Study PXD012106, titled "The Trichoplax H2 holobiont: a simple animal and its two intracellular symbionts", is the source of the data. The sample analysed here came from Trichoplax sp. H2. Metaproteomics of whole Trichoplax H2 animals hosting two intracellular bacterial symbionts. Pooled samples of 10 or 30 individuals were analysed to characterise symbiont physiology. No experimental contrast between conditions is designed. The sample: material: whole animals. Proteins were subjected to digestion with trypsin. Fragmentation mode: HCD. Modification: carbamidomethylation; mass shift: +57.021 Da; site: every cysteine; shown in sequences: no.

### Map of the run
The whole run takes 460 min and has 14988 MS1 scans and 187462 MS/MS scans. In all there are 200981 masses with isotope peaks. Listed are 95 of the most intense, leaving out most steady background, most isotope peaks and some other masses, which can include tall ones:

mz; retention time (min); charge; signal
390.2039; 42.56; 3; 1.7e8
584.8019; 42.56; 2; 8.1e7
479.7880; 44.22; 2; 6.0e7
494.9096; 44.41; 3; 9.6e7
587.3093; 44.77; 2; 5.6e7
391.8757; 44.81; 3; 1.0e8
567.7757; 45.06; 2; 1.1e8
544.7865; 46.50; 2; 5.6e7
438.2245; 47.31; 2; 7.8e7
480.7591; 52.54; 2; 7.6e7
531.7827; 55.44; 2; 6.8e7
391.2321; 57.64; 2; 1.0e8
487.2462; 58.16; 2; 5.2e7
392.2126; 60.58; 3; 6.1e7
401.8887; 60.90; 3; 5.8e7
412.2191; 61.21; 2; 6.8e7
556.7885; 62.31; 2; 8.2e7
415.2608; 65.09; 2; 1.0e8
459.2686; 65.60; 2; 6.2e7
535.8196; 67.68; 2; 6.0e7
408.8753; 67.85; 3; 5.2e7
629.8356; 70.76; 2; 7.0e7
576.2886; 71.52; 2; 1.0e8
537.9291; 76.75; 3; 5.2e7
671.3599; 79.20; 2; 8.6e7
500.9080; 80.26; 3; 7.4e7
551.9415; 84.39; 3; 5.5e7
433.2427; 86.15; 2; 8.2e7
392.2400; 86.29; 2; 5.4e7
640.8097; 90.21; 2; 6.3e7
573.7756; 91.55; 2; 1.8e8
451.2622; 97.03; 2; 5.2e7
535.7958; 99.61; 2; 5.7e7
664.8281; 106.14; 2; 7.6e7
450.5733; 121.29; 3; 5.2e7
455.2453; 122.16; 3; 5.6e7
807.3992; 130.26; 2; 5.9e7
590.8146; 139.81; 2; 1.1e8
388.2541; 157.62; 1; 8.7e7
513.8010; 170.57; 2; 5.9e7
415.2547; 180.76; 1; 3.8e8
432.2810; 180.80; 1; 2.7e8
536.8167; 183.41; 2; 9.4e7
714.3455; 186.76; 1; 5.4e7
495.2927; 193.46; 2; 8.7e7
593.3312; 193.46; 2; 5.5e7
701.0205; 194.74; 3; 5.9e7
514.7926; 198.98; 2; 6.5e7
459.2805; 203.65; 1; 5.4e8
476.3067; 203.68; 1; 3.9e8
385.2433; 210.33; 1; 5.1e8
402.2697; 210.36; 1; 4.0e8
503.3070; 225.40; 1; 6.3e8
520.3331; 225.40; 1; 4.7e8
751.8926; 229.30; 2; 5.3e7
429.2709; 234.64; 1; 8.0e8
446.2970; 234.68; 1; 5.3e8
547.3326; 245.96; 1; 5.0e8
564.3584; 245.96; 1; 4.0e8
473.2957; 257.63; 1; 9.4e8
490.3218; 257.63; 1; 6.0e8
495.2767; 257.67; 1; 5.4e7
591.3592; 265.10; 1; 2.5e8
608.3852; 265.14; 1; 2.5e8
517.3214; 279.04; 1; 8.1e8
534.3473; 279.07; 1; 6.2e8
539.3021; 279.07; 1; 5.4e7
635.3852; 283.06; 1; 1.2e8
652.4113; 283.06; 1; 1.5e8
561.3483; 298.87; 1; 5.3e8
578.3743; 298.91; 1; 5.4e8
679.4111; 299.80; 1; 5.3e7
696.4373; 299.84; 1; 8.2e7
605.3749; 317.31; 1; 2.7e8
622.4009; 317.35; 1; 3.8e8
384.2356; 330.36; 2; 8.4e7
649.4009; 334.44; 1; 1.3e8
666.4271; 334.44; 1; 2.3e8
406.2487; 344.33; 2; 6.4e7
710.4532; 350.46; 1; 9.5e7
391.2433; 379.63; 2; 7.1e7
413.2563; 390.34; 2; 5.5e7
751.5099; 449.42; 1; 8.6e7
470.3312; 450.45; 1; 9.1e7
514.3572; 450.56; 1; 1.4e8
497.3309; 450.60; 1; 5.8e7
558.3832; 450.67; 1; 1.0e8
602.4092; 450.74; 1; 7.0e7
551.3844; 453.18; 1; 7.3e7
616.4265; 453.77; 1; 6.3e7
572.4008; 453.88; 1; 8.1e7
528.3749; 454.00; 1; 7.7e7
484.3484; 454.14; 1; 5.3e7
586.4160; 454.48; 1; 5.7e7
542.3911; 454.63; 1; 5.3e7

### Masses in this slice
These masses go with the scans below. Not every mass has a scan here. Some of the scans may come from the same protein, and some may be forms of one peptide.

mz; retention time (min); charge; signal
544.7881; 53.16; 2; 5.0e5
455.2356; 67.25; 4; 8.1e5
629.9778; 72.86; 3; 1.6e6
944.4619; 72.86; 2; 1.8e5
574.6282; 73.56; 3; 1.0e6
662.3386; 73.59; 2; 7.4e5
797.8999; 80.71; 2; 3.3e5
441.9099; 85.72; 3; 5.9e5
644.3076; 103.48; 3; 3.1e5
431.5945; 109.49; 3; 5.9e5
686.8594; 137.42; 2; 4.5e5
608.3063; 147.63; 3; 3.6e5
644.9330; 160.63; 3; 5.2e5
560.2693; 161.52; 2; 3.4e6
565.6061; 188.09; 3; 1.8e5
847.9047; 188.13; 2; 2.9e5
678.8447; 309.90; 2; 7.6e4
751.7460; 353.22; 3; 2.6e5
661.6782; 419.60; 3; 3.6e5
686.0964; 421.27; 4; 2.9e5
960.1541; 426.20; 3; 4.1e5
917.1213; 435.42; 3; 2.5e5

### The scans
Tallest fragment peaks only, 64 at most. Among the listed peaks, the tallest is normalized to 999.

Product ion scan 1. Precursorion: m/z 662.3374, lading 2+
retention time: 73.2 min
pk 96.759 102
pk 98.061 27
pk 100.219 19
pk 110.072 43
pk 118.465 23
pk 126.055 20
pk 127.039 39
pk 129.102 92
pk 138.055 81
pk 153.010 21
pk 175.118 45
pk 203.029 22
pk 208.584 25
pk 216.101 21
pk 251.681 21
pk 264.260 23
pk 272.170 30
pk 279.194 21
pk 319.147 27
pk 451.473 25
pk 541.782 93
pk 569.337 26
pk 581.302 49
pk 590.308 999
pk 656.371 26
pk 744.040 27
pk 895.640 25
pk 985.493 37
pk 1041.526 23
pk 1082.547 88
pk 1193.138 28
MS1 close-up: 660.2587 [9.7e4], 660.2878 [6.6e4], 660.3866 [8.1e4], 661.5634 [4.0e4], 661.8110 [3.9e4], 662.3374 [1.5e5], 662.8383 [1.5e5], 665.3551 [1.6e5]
Fragment matches: 175.118 y1+, 272.170 y2+, 569.337 y5+, 656.371 y6+, 985.493 y9+, 1082.547 y10+, 541.782 y10++, 590.308 y11++, 581.302 y11-H2O++
Call: GSPPSNQSPSLPR (confident)

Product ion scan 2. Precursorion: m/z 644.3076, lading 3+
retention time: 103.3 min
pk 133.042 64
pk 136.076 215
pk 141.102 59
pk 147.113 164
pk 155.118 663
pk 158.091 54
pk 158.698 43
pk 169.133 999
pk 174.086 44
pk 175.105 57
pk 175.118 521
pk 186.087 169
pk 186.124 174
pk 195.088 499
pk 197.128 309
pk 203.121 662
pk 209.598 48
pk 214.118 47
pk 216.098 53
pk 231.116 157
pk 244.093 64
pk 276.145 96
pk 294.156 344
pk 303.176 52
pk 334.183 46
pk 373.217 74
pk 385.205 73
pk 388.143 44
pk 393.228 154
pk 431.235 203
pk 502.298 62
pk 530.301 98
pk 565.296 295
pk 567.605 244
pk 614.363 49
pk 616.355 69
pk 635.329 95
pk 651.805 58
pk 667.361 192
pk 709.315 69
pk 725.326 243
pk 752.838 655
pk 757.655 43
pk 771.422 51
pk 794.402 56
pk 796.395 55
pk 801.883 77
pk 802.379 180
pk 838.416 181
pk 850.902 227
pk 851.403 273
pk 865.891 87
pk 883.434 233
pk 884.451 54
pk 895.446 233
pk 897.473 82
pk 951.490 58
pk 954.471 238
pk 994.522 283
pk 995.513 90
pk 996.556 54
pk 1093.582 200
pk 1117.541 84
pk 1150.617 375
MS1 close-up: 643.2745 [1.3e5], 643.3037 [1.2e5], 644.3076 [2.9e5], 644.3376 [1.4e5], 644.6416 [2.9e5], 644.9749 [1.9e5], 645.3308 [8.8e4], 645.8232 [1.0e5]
Fragment matches: 175.118 y1+, 303.176 y2+, 431.235 y3+, 530.301 y4+, 667.361 y5+, 334.183 y5++, 796.395 y6+, 883.434 y7+, 954.471 y8+, 1117.541 y9+, 651.805 y11++, 709.315 y12++, 752.838 y13++, 802.379 y14++, 850.902 y15++, 567.605 y15+++, 231.116 b2+, 158.091 y1-NH3+, 203.121 a2+, 388.143 SDAN internal, 136.076 imm. Y, 851.403 y15++ 13C
Call: VMPVSDANYASEHVQQR (confident)

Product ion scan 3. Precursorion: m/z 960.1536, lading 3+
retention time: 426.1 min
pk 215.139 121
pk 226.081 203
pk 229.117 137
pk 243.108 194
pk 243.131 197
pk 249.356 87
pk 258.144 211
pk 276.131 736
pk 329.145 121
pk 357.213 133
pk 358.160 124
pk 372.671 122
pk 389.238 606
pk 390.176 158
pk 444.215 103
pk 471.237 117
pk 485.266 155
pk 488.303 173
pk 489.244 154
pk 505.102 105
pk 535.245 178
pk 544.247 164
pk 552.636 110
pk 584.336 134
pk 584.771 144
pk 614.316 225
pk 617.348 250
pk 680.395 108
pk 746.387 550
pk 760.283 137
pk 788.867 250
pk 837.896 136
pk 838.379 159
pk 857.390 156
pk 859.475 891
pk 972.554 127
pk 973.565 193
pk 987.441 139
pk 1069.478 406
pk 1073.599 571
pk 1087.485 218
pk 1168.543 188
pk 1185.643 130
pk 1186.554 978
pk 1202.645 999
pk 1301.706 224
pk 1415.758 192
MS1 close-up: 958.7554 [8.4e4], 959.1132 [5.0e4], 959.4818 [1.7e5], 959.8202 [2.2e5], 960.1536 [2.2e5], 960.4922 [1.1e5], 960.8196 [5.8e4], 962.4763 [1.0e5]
Fragment matches: 389.238 y3+, 488.303 y4+, 617.348 y5+, 746.387 y6+, 859.475 y7+, 972.554 y8+, 1073.599 y9+, 1202.645 y10+, 1301.706 y11+, 1415.758 y12+, 357.213 b3+, 485.266 b5+, 614.316 b6+, 857.390 b8+, 1087.485 b10+, 544.247 b10++, 1186.554 b11+, 837.896 b15++, 258.144 y2-H2O+, 1069.478 b10-H2O+, 535.245 b10-H2O++, 1168.543 b11-H2O+, 584.771 b11-H2O++, 215.139 TI internal, 229.117 ID internal, 243.108 QN internal, 243.131 LE internal, 276.131 FQ internal, 358.160 EEV internal, 390.176 FQN internal, 489.244 VFQN internal, 973.565 y8+ 13C
Call: KIDGAEDQETVFQNVETILEEVLEK picked at isotope +2 (confident)

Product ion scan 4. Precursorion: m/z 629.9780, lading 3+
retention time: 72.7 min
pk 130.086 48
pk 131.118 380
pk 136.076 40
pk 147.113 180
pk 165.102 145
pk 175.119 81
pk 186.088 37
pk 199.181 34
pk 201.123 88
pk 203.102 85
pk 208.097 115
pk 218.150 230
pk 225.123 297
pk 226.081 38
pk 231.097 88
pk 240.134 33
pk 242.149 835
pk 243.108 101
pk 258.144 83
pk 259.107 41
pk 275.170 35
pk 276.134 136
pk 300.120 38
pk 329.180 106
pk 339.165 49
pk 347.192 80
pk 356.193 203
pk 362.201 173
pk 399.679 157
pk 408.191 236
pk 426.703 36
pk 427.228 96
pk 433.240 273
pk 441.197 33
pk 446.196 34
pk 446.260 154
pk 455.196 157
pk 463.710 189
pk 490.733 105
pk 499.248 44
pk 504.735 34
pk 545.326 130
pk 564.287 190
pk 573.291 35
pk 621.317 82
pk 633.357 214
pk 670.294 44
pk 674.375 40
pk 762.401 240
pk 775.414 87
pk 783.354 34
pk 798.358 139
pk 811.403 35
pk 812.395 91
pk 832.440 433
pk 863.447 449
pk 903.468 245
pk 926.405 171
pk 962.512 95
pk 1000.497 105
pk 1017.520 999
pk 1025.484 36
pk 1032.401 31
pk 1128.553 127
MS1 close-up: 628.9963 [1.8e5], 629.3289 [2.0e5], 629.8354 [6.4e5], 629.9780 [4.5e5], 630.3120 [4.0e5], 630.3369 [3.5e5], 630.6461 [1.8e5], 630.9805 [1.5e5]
Fragment matches: 147.113 y1+, 275.170 y2+, 362.201 y3+, 433.240 y4+, 633.357 y6+, 762.401 y7+, 863.447 y8+, 962.512 y9+, 276.134 b2+, 670.294 b5+, 798.358 b6+, 399.679 b6++, 926.405 b7+, 463.710 b7++, 1025.484 b8+, 130.086 y1-NH3+, 258.144 y2-NH3+, 259.107 b2-NH3+, 455.196 b7-NH3++, 504.735 b8-NH3++, 329.180 QVT internal, 356.193 QQV internal
Call: FQEHQQQVTESIASQK (confident)

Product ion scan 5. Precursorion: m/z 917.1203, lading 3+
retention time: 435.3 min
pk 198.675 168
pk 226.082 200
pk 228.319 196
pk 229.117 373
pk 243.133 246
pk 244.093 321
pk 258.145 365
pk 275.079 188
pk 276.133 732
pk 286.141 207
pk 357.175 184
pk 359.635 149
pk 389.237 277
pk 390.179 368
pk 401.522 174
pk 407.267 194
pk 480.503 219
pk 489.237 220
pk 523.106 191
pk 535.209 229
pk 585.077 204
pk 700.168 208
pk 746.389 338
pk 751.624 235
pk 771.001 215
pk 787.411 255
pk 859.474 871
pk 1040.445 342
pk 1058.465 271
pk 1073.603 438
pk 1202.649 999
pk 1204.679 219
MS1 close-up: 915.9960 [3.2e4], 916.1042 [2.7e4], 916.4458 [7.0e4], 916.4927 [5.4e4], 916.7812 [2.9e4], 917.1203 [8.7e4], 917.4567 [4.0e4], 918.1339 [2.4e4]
Fragment matches: 389.237 y3+, 746.389 y6+, 859.474 y7+, 1073.603 y9+, 1202.649 y10+, 229.117 b2+, 286.141 b3+, 357.175 b4+, 1058.465 b10+, 1040.445 b10-H2O+, 258.145 a3+, 243.133 LE internal, 244.093 DQ internal, 276.133 FQ internal, 390.179 FQN internal
Call: IDGAEDQETVFQNVETILEEVLEK picked at isotope +1 (fairly confident)

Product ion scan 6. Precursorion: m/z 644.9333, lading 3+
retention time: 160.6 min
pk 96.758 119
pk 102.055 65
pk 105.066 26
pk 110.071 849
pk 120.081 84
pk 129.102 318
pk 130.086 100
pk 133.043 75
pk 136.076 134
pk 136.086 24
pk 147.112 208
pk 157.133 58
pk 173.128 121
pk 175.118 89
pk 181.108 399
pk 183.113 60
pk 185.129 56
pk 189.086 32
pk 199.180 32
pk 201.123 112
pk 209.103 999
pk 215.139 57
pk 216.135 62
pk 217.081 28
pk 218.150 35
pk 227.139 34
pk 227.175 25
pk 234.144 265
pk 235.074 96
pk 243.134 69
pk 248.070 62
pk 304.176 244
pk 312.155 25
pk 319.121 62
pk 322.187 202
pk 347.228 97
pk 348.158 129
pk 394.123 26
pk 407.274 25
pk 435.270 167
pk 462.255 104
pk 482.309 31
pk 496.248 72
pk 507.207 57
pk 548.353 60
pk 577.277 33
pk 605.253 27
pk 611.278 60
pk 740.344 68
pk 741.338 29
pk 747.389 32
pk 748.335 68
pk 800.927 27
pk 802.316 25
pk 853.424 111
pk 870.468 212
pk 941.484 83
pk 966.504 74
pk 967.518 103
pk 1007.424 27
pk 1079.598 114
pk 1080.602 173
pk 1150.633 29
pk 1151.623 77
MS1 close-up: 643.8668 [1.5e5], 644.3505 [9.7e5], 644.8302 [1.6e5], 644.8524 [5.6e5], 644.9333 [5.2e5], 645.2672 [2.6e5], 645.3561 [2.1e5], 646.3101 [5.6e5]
Fragment matches: 175.118 y1+, 496.248 y4+, 611.278 y5+, 748.335 y6+, 1007.424 y8+, 605.253 y10++, 802.316 y13++, 201.123 b2+, 183.113 b2-H2O+, 312.155 b3-H2O+, 173.128 a2+, 102.055 imm. E, 110.071 imm. H, 120.081 imm. F, 133.043 imm. C(cam)
Call: LSESCFSDCVHDFSSR (confident)
Probably co-isolated: HALIIYDDLSK, 2+, precursor 644.35. Ions: 147.112 y1+, 209.103 b2+, 234.144 y2+, 322.187 b3+, 347.228 y3+, 435.270 b4+, 462.255 y4+, 548.353 b5+, 740.344 y6+, 853.424 y7+, 1079.598 y9+, 1150.633 y10+

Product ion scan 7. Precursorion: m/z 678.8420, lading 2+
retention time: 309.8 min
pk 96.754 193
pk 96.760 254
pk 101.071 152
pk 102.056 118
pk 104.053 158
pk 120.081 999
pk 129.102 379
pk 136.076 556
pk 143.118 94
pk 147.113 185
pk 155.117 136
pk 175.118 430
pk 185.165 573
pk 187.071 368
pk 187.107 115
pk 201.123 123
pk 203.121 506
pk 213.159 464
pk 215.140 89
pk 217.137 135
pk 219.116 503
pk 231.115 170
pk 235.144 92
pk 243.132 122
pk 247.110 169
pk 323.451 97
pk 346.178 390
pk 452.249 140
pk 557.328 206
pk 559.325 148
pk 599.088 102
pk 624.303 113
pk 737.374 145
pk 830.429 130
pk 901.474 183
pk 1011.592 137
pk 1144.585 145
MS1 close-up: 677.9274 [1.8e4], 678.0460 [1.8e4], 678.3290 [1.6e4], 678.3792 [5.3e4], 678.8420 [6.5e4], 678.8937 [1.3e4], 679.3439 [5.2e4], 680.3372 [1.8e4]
Fragment matches: none made
Call: not identified

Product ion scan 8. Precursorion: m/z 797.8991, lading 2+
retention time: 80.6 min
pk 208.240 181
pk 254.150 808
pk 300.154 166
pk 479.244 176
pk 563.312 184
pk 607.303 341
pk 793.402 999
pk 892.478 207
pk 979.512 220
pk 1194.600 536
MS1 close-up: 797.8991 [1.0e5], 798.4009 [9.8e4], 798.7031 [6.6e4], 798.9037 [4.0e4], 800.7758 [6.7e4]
Fragment matches: 479.244 y5+, 607.303 y6+, 793.402 y8+, 892.478 y9+, 979.512 y10+, 1194.600 y12+, 254.150 b3-H2O+
Call: GTIETNSVSVQSSTGK (fairly confident)

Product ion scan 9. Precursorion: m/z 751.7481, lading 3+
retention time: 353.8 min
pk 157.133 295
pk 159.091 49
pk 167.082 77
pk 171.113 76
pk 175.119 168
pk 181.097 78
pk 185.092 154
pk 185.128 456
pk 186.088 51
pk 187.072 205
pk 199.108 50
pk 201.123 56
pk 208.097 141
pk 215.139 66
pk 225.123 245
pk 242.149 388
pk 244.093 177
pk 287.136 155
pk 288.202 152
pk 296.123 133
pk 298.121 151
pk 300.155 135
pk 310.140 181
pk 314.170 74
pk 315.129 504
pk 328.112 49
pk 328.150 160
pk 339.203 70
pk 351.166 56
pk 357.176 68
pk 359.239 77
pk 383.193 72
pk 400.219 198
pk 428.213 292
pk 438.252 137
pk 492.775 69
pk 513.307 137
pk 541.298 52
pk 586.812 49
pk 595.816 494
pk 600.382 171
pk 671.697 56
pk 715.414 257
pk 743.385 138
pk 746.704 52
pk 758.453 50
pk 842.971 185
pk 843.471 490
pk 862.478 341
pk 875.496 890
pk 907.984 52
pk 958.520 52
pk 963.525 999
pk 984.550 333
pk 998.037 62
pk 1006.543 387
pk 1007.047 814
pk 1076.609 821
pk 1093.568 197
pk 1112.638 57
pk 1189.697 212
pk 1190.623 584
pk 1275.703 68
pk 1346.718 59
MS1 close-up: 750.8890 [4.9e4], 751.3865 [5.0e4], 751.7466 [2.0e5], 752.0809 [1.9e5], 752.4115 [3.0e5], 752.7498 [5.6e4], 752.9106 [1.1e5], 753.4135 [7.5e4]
Fragment matches: none made
Call: unassigned

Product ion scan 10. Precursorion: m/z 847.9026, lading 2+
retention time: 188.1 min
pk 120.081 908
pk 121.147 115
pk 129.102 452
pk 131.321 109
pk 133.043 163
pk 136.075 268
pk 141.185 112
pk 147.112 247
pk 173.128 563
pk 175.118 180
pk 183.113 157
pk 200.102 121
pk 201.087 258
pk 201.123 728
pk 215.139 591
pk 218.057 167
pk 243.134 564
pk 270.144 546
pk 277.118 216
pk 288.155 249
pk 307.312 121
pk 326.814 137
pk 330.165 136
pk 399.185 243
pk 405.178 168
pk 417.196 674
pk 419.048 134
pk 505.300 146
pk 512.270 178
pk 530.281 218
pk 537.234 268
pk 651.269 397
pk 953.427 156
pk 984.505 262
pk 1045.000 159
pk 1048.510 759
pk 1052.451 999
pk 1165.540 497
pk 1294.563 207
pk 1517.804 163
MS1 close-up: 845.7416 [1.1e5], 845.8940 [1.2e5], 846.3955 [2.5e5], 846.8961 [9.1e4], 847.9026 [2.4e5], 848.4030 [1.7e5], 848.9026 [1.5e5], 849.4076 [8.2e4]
Fragment matches: 147.112 y1+, 537.234 y4+, 651.269 y5+, 1052.451 y9+, 1165.540 y10+, 1294.563 y11+, 201.123 b2+, 288.155 b3+, 530.281 b5+, 129.102 y1-H2O+, 183.113 b2-H2O+, 270.144 b3-H2O+, 512.270 b5-H2O+, 173.128 a2+, 215.139 LE-CO internal, 218.057 GC internal, 243.134 LE internal, 330.165 SLE internal, 417.196 SSLE internal, 133.043 imm. C(cam)
Call: ISSLEIGCALNCTEK (fairly confident)

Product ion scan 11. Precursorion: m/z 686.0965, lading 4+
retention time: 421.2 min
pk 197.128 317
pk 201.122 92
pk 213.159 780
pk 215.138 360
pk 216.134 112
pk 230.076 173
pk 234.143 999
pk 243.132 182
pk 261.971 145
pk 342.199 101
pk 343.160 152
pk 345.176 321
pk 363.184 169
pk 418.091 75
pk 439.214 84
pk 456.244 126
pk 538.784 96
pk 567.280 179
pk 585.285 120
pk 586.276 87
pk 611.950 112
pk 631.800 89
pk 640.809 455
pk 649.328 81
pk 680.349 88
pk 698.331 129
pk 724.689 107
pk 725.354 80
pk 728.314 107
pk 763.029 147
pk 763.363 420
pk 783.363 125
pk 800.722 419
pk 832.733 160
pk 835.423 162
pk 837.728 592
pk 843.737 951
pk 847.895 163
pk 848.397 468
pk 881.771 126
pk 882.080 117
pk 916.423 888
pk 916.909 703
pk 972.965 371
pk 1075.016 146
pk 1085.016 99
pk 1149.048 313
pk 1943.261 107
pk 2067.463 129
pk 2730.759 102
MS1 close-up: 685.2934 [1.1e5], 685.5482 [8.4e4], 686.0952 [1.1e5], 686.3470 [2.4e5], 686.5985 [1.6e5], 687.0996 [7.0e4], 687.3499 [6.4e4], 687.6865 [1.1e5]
Fragment matches: 234.143 y2+, 363.184 y3+, 640.809 y11++, 783.363 y14++, 847.895 y15++, 916.423 y16++, 972.965 y17++, 724.689 y19+++, 763.029 y20+++, 800.722 y21+++, 843.737 y22+++, 213.159 b2+, 342.199 b3+, 216.134 y2-H2O+, 345.176 y3-H2O+, 631.800 y11-H2O++, 215.138 IE-CO internal, 230.076 DN internal, 243.132 IE internal, 343.160 LDN internal, 456.244 LDNL internal
Call: VIELDNLIHEAVDAFERGELDESK (confident)

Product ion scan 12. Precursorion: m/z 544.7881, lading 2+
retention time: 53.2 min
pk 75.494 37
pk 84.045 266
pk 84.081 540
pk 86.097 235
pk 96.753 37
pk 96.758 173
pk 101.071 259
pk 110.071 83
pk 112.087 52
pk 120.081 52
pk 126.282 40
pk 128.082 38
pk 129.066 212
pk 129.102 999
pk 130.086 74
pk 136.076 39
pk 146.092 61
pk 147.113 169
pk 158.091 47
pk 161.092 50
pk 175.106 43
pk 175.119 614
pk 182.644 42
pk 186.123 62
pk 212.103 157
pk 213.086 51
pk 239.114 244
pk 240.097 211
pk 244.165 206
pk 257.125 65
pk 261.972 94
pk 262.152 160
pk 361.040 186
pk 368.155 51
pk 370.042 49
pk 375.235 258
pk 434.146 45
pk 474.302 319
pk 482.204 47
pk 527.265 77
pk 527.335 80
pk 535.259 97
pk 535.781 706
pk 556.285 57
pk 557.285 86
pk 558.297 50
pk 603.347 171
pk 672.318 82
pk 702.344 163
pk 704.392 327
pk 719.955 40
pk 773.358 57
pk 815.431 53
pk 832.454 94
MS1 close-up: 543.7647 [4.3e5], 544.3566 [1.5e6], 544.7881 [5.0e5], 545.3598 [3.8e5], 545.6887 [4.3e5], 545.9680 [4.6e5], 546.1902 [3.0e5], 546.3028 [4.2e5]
Fragment matches: 175.119 y1+, 262.152 y2+, 375.235 y3+, 474.302 y4+, 603.347 y5+, 704.392 y6+, 832.454 y7+, 257.125 b2+, 158.091 y1-NH3+, 815.431 y7-NH3+, 239.114 b2-H2O+, 240.097 b2-NH3+, 368.155 b3-NH3+, 101.071 a1+, 535.781 parent-H2O++, 84.045 imm. E-H2O, 86.097 imm. L/I, 112.087 imm. R-NH3
Call: QQQTEVLSR (confident)

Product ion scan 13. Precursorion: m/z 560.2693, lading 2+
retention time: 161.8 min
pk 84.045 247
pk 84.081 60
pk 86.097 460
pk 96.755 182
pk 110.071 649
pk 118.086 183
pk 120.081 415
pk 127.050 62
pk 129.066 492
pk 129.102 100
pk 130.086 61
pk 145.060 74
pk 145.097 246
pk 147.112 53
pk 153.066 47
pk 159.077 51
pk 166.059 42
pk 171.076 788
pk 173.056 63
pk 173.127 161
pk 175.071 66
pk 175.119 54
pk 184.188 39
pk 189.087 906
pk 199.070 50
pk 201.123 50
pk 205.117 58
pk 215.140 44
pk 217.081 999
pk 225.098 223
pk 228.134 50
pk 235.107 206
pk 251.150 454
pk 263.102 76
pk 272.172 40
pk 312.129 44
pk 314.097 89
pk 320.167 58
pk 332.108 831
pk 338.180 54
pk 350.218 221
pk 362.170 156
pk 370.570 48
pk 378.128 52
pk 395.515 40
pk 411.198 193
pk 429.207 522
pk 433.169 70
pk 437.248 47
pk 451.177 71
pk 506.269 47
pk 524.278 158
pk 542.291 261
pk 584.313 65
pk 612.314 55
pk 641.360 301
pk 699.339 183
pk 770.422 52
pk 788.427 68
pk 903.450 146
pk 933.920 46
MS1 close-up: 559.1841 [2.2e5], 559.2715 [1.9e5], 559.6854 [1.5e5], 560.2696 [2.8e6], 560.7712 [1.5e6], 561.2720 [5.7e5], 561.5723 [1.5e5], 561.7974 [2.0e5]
Fragment matches: 175.119 y1+, 272.172 y2+, 788.427 y7+, 903.450 y8+, 217.081 b2+, 332.108 b3+, 770.422 y7-H2O+, 199.070 b2-H2O+, 314.097 b3-H2O+, 189.087 a2+, 84.045 imm. E-H2O, 84.081 imm. K-NH3
Call: SEDSKDVSPR (doubtful)

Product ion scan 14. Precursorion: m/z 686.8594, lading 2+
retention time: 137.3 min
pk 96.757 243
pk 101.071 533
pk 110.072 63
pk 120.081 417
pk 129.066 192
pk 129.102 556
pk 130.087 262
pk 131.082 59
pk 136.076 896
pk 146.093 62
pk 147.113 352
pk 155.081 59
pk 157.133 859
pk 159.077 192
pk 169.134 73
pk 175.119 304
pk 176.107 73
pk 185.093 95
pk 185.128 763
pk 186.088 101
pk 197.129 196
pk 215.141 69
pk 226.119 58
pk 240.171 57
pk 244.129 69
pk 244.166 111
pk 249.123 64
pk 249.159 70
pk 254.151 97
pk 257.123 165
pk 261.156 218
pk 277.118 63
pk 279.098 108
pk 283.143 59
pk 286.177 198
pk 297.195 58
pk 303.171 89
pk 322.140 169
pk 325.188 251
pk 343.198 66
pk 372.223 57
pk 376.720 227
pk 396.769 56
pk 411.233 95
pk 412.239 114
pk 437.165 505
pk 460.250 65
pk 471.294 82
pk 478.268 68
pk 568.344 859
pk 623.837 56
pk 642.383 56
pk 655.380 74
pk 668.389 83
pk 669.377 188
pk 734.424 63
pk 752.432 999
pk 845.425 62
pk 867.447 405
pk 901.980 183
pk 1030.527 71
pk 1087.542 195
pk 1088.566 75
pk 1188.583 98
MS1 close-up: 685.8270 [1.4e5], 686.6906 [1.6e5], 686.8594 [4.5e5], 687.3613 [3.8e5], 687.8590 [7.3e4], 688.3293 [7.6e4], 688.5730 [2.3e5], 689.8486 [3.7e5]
Fragment matches: 147.113 y1+, 471.294 y4+, 568.344 y5+, 655.380 y6+, 752.432 y7+, 376.720 y7++, 867.447 y8+, 1030.527 y9+, 1087.542 y10+, 1188.583 y11+, 185.128 b2+, 286.177 b3+, 343.198 b4+, 129.102 y1-H2O+, 130.087 y1-NH3+, 734.424 y7-H2O+, 325.188 b4-H2O+, 157.133 a2+, 131.082 TG-CO internal, 159.077 TG internal, 185.093 PS internal, 197.129 LT-H2O internal, 215.141 LT internal, 226.119 PQ internal, 279.098 YD internal, 322.140 TGY internal, 437.165 TGYD internal, 101.071 imm. Q, 136.076 imm. Y
Call: ALTGYDPSPPQVK (confident)

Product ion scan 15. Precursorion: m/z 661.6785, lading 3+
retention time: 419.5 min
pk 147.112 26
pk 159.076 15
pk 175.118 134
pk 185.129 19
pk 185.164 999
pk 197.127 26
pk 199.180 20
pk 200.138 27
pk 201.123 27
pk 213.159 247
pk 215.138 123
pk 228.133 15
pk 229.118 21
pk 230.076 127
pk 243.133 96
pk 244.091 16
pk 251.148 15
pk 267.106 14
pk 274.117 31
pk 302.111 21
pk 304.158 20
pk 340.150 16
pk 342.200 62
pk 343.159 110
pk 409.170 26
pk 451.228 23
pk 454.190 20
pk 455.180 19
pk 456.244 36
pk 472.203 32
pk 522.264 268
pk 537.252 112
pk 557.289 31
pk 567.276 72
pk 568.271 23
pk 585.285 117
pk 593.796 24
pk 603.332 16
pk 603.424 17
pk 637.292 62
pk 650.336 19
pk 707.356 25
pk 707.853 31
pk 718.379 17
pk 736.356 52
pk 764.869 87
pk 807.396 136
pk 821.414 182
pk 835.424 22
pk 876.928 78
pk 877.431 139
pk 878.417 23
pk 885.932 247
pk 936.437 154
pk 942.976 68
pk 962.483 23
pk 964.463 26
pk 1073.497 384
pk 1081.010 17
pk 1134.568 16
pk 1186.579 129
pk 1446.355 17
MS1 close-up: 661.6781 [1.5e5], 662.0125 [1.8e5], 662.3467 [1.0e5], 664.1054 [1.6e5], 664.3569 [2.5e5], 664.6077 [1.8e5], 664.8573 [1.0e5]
Against scan 11, the neutral mass is about 758.34 Da lighter. The peaks in common include that scan's b2+ and b3+. Moved by the same mass, divided by the ion's charge: that scan's y16++ to 537.252 (y9++ here), y17++ to 593.796 (y10++ here).
Fragment matches: 175.118 y1+, 304.158 y2+, 451.228 y3+, 522.264 y4+, 637.292 y5+, 736.356 y6+, 807.396 y7+, 936.437 y8+, 1073.497 y9+, 537.252 y9++, 1186.579 y10+, 593.796 y10++, 650.336 y11++, 707.356 y12++, 764.869 y13++, 821.414 y14++, 885.932 y15++, 213.159 b2+, 342.200 b3+, 585.285 y10-NH3++, 876.928 y15-H2O++, 185.164 a2+, 200.138 NL-CO internal, 201.123 LD-CO internal, 215.138 IE-CO internal, 228.133 NL internal, 229.118 LD internal, 230.076 DN internal, 243.133 IE internal, 251.148 IH internal, 267.106 HE internal, 343.159 LDN internal, 456.244 LDNL internal, 472.203 ELDN internal, 707.853 y12++ 13C, 877.431 y15-H2O++ 13C
Call: VIELDNLIHEAVDAFER (confident)

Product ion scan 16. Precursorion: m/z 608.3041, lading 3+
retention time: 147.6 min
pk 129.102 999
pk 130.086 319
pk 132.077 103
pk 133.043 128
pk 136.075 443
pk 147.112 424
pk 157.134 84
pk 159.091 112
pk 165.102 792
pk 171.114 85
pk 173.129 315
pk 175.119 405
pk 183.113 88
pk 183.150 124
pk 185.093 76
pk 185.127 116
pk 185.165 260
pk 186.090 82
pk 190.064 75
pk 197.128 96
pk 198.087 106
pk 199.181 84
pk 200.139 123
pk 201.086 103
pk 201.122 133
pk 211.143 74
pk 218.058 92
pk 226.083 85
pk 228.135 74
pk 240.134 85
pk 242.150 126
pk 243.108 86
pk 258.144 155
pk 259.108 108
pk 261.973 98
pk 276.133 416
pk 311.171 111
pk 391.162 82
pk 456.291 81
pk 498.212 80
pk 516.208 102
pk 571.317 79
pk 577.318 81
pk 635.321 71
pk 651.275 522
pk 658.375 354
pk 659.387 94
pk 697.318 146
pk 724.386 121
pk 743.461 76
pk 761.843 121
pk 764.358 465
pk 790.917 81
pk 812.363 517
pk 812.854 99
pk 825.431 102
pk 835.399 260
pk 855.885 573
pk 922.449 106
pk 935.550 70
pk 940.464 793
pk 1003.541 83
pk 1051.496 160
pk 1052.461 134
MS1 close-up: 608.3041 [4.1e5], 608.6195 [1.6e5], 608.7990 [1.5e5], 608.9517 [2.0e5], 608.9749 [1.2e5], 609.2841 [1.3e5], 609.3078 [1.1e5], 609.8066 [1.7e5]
Compared with scan 10, this peptide measures about 128.10 Da heavier. The peaks in common include that scan's y1+ and y5+. Moved by the same mass: that scan's b5+ to 658.375 (b6+ here).
Fragment matches: 147.112 y1+, 651.275 y5+, 764.358 y6+, 835.399 y7+, 498.212 y8++, 658.375 b6+, 129.102 y1-H2O+, 130.086 y1-NH3+, 258.144 y2-H2O+, 635.321 b12-NH3++, 133.043 imm. C(cam)
Call: KISSLEIGCALNCTEK (fairly confident)

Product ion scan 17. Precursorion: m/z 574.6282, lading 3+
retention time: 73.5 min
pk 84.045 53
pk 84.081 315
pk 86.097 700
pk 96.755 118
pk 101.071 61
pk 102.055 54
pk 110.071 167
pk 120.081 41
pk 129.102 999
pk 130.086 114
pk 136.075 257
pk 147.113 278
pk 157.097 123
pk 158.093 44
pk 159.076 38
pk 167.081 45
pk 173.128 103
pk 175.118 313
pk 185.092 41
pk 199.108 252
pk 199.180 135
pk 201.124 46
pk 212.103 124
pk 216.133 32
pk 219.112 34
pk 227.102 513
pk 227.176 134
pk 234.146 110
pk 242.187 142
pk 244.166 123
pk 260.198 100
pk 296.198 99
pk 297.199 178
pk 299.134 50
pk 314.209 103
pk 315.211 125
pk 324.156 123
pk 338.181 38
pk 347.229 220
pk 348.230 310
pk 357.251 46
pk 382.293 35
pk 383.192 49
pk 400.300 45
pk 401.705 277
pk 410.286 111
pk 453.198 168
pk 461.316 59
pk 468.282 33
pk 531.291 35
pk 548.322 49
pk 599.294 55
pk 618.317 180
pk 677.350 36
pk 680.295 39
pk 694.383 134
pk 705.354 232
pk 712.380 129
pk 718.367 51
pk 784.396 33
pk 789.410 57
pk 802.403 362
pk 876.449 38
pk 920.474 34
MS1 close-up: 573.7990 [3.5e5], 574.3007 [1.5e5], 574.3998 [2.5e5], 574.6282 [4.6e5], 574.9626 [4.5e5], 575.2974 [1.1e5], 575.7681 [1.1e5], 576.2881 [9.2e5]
Fragment matches: 175.118 y1+, 531.291 y5+, 618.317 y6+, 705.354 y7+, 802.403 y8+, 401.705 y8++, 242.187 b2+, 468.282 b4+, 694.383 b6+, 920.474 b8+, 158.093 y1-NH3+, 784.396 y8-H2O+, 677.350 b6-NH3+, 324.156 PEP internal, 453.198 PEPE internal, 84.045 imm. E-H2O, 84.081 imm. K-NH3, 86.097 imm. L/I, 102.055 imm. E
Call: LKPEPEPEPSSGVAER (confident)

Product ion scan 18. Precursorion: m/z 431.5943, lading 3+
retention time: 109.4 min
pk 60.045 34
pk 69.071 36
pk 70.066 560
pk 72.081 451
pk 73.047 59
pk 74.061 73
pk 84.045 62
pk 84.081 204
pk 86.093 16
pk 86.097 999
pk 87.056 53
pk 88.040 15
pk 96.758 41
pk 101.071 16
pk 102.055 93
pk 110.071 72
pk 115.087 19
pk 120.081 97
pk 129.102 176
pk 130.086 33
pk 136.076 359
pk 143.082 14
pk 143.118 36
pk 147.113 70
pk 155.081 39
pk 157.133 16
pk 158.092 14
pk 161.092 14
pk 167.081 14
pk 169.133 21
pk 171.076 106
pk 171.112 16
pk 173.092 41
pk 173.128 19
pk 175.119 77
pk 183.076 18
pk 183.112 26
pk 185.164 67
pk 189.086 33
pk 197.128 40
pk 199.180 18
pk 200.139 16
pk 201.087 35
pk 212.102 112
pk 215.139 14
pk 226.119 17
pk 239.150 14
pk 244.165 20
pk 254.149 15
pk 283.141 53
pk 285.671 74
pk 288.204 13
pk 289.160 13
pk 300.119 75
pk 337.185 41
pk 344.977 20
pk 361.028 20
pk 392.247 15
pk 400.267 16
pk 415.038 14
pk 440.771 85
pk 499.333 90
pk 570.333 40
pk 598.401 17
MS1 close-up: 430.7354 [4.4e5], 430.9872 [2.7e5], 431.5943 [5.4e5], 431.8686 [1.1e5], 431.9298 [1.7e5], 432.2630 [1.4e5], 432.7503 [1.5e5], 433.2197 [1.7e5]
Fragment matches: 147.113 y1+, 74.061 y1++, 244.165 y2+, 400.267 y3+, 499.333 y4+, 598.401 y5+, 392.247 y7++, 440.771 y8++, 201.087 b2+, 129.102 y1-H2O+, 130.086 y1-NH3+, 183.076 b2-H2O+, 102.055 a1+, 173.092 a2+, 143.118 AV-CO internal, 171.112 AV internal, 212.102 PN internal, 283.141 PNA internal, 70.066 imm. P, 72.081 imm. V, 84.045 imm. E-H2O, 84.081 imm. K-NH3, 86.097 imm. L/I, 87.056 imm. N
Call: EAVIPNAVVRPK (confident)

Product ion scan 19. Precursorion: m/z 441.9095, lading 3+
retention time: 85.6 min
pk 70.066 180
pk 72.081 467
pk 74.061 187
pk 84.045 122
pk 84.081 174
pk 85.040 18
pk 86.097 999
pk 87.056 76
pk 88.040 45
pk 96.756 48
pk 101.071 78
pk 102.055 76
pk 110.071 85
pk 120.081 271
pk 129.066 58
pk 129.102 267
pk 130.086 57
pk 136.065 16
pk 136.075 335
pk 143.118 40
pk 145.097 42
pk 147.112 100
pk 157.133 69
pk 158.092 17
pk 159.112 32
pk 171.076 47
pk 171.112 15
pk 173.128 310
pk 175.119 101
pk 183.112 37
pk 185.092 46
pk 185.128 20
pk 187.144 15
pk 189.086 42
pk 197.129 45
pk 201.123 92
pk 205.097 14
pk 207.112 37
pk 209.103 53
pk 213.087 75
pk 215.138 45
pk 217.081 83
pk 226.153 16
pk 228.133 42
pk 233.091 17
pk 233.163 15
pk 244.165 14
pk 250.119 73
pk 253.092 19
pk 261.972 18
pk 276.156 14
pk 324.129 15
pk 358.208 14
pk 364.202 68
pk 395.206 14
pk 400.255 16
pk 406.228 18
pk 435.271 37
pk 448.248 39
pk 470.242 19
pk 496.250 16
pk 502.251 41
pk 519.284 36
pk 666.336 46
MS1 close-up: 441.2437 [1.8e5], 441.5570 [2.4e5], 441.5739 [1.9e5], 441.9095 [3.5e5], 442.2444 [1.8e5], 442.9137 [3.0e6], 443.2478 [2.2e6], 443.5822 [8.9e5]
Fragment matches: 147.112 y1+, 74.061 y1++, 276.156 y2+, 502.251 y4+, 364.202 y6++, 470.242 y8++, 201.123 b2+, 129.102 y1-H2O+, 130.086 y1-NH3+, 183.112 b2-H2O+, 173.128 a2+, 70.066 imm. P, 84.045 imm. E-H2O, 84.081 imm. K-NH3, 86.097 imm. L/I, 88.040 imm. D, 102.055 imm. E
Call: SLLAPDPKPEEK (confident)

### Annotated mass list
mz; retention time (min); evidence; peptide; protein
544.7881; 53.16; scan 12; QQQTEVLSR; Calponin-homology (CH) domain-containing protein (B3S0Y6)
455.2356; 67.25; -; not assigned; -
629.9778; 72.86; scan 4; FQEHQQQVTESIASQK; Mitochondrial import inner membrane translocase subunit (B3S0F2)
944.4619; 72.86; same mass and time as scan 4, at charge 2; FQEHQQQVTESIASQK; Mitochondrial import inner membrane translocase subunit (B3S0F2)
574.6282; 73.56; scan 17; LKPEPEPEPSSGVAER; Calponin-homology (CH) domain-containing protein (B3S0Y6)
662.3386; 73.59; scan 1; GSPPSNQSPSLPR; Calponin-homology (CH) domain-containing protein (B3S0Y6)
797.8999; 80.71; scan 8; GTIETNSVSVQSSTGK; Calponin-homology (CH) domain-containing protein (B3S0Y6)
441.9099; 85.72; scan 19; SLLAPDPKPEEK; Calponin-homology (CH) domain-containing protein (B3S0Y6)
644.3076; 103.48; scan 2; VMPVSDANYASEHVQQR; Calponin-homology (CH) domain-containing protein (B3S0Y6)
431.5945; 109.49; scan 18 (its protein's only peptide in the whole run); EAVIPNAVVRPK; Non-structural maintenance of chromosomes element 4 (B3SAY9) (rests on one peptide)
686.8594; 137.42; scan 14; ALTGYDPSPPQVK; Calponin-homology (CH) domain-containing protein (B3S0Y6)
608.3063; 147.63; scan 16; KISSLEIGCALNCTEK; Mitochondrial import inner membrane translocase subunit (B3S0F2)
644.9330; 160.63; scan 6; LSESCFSDCVHDFSSR; Mitochondrial import inner membrane translocase subunit (B3S0F2)
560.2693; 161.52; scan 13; SEDSKDVSPR (only a guess); Calponin-homology (CH) domain-containing protein (B3S0Y6), if the peptide is right
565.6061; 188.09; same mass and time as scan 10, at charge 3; ISSLEIGCALNCTEK; Mitochondrial import inner membrane translocase subunit (B3S0F2)
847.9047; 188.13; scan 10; ISSLEIGCALNCTEK; Mitochondrial import inner membrane translocase subunit (B3S0F2)
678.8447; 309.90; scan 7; not assigned; -
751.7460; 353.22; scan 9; not assigned; -
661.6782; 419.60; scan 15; VIELDNLIHEAVDAFER; Calponin-homology (CH) domain-containing protein (B3S0Y6)
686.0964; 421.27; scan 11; VIELDNLIHEAVDAFERGELDESK; Calponin-homology (CH) domain-containing protein (B3S0Y6)
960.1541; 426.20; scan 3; KIDGAEDQETVFQNVETILEEVLEK picked at isotope +2; Calponin-homology (CH) domain-containing protein (B3S0Y6)
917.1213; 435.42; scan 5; IDGAEDQETVFQNVETILEEVLEK picked at isotope +1; Calponin-homology (CH) domain-containing protein (B3S0Y6)

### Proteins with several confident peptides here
- Scans 1, 2, 3, 5, 8, 11, 12, 14, 15, 17 and 19: 11 peptides of Calponin-homology (CH) domain-containing protein (TRIADDRAFT_58131, B3S0Y6, Trichoplax adhaerens). These scans cover residues 201-209, 599-622, 803-815, 830-841, 900-916, 939-979, 1314-1329 and 1768-1780 of its 1967 residues. Scan 13 may belong here too.
- Scans 4, 6, 10 and 16: 4 peptides of Mitochondrial import inner membrane translocase subunit (TRIADDRAFT_26324, B3S0F2, Trichoplax adhaerens). These scans cover residues 11-42 and 54-69 of its 69 residues.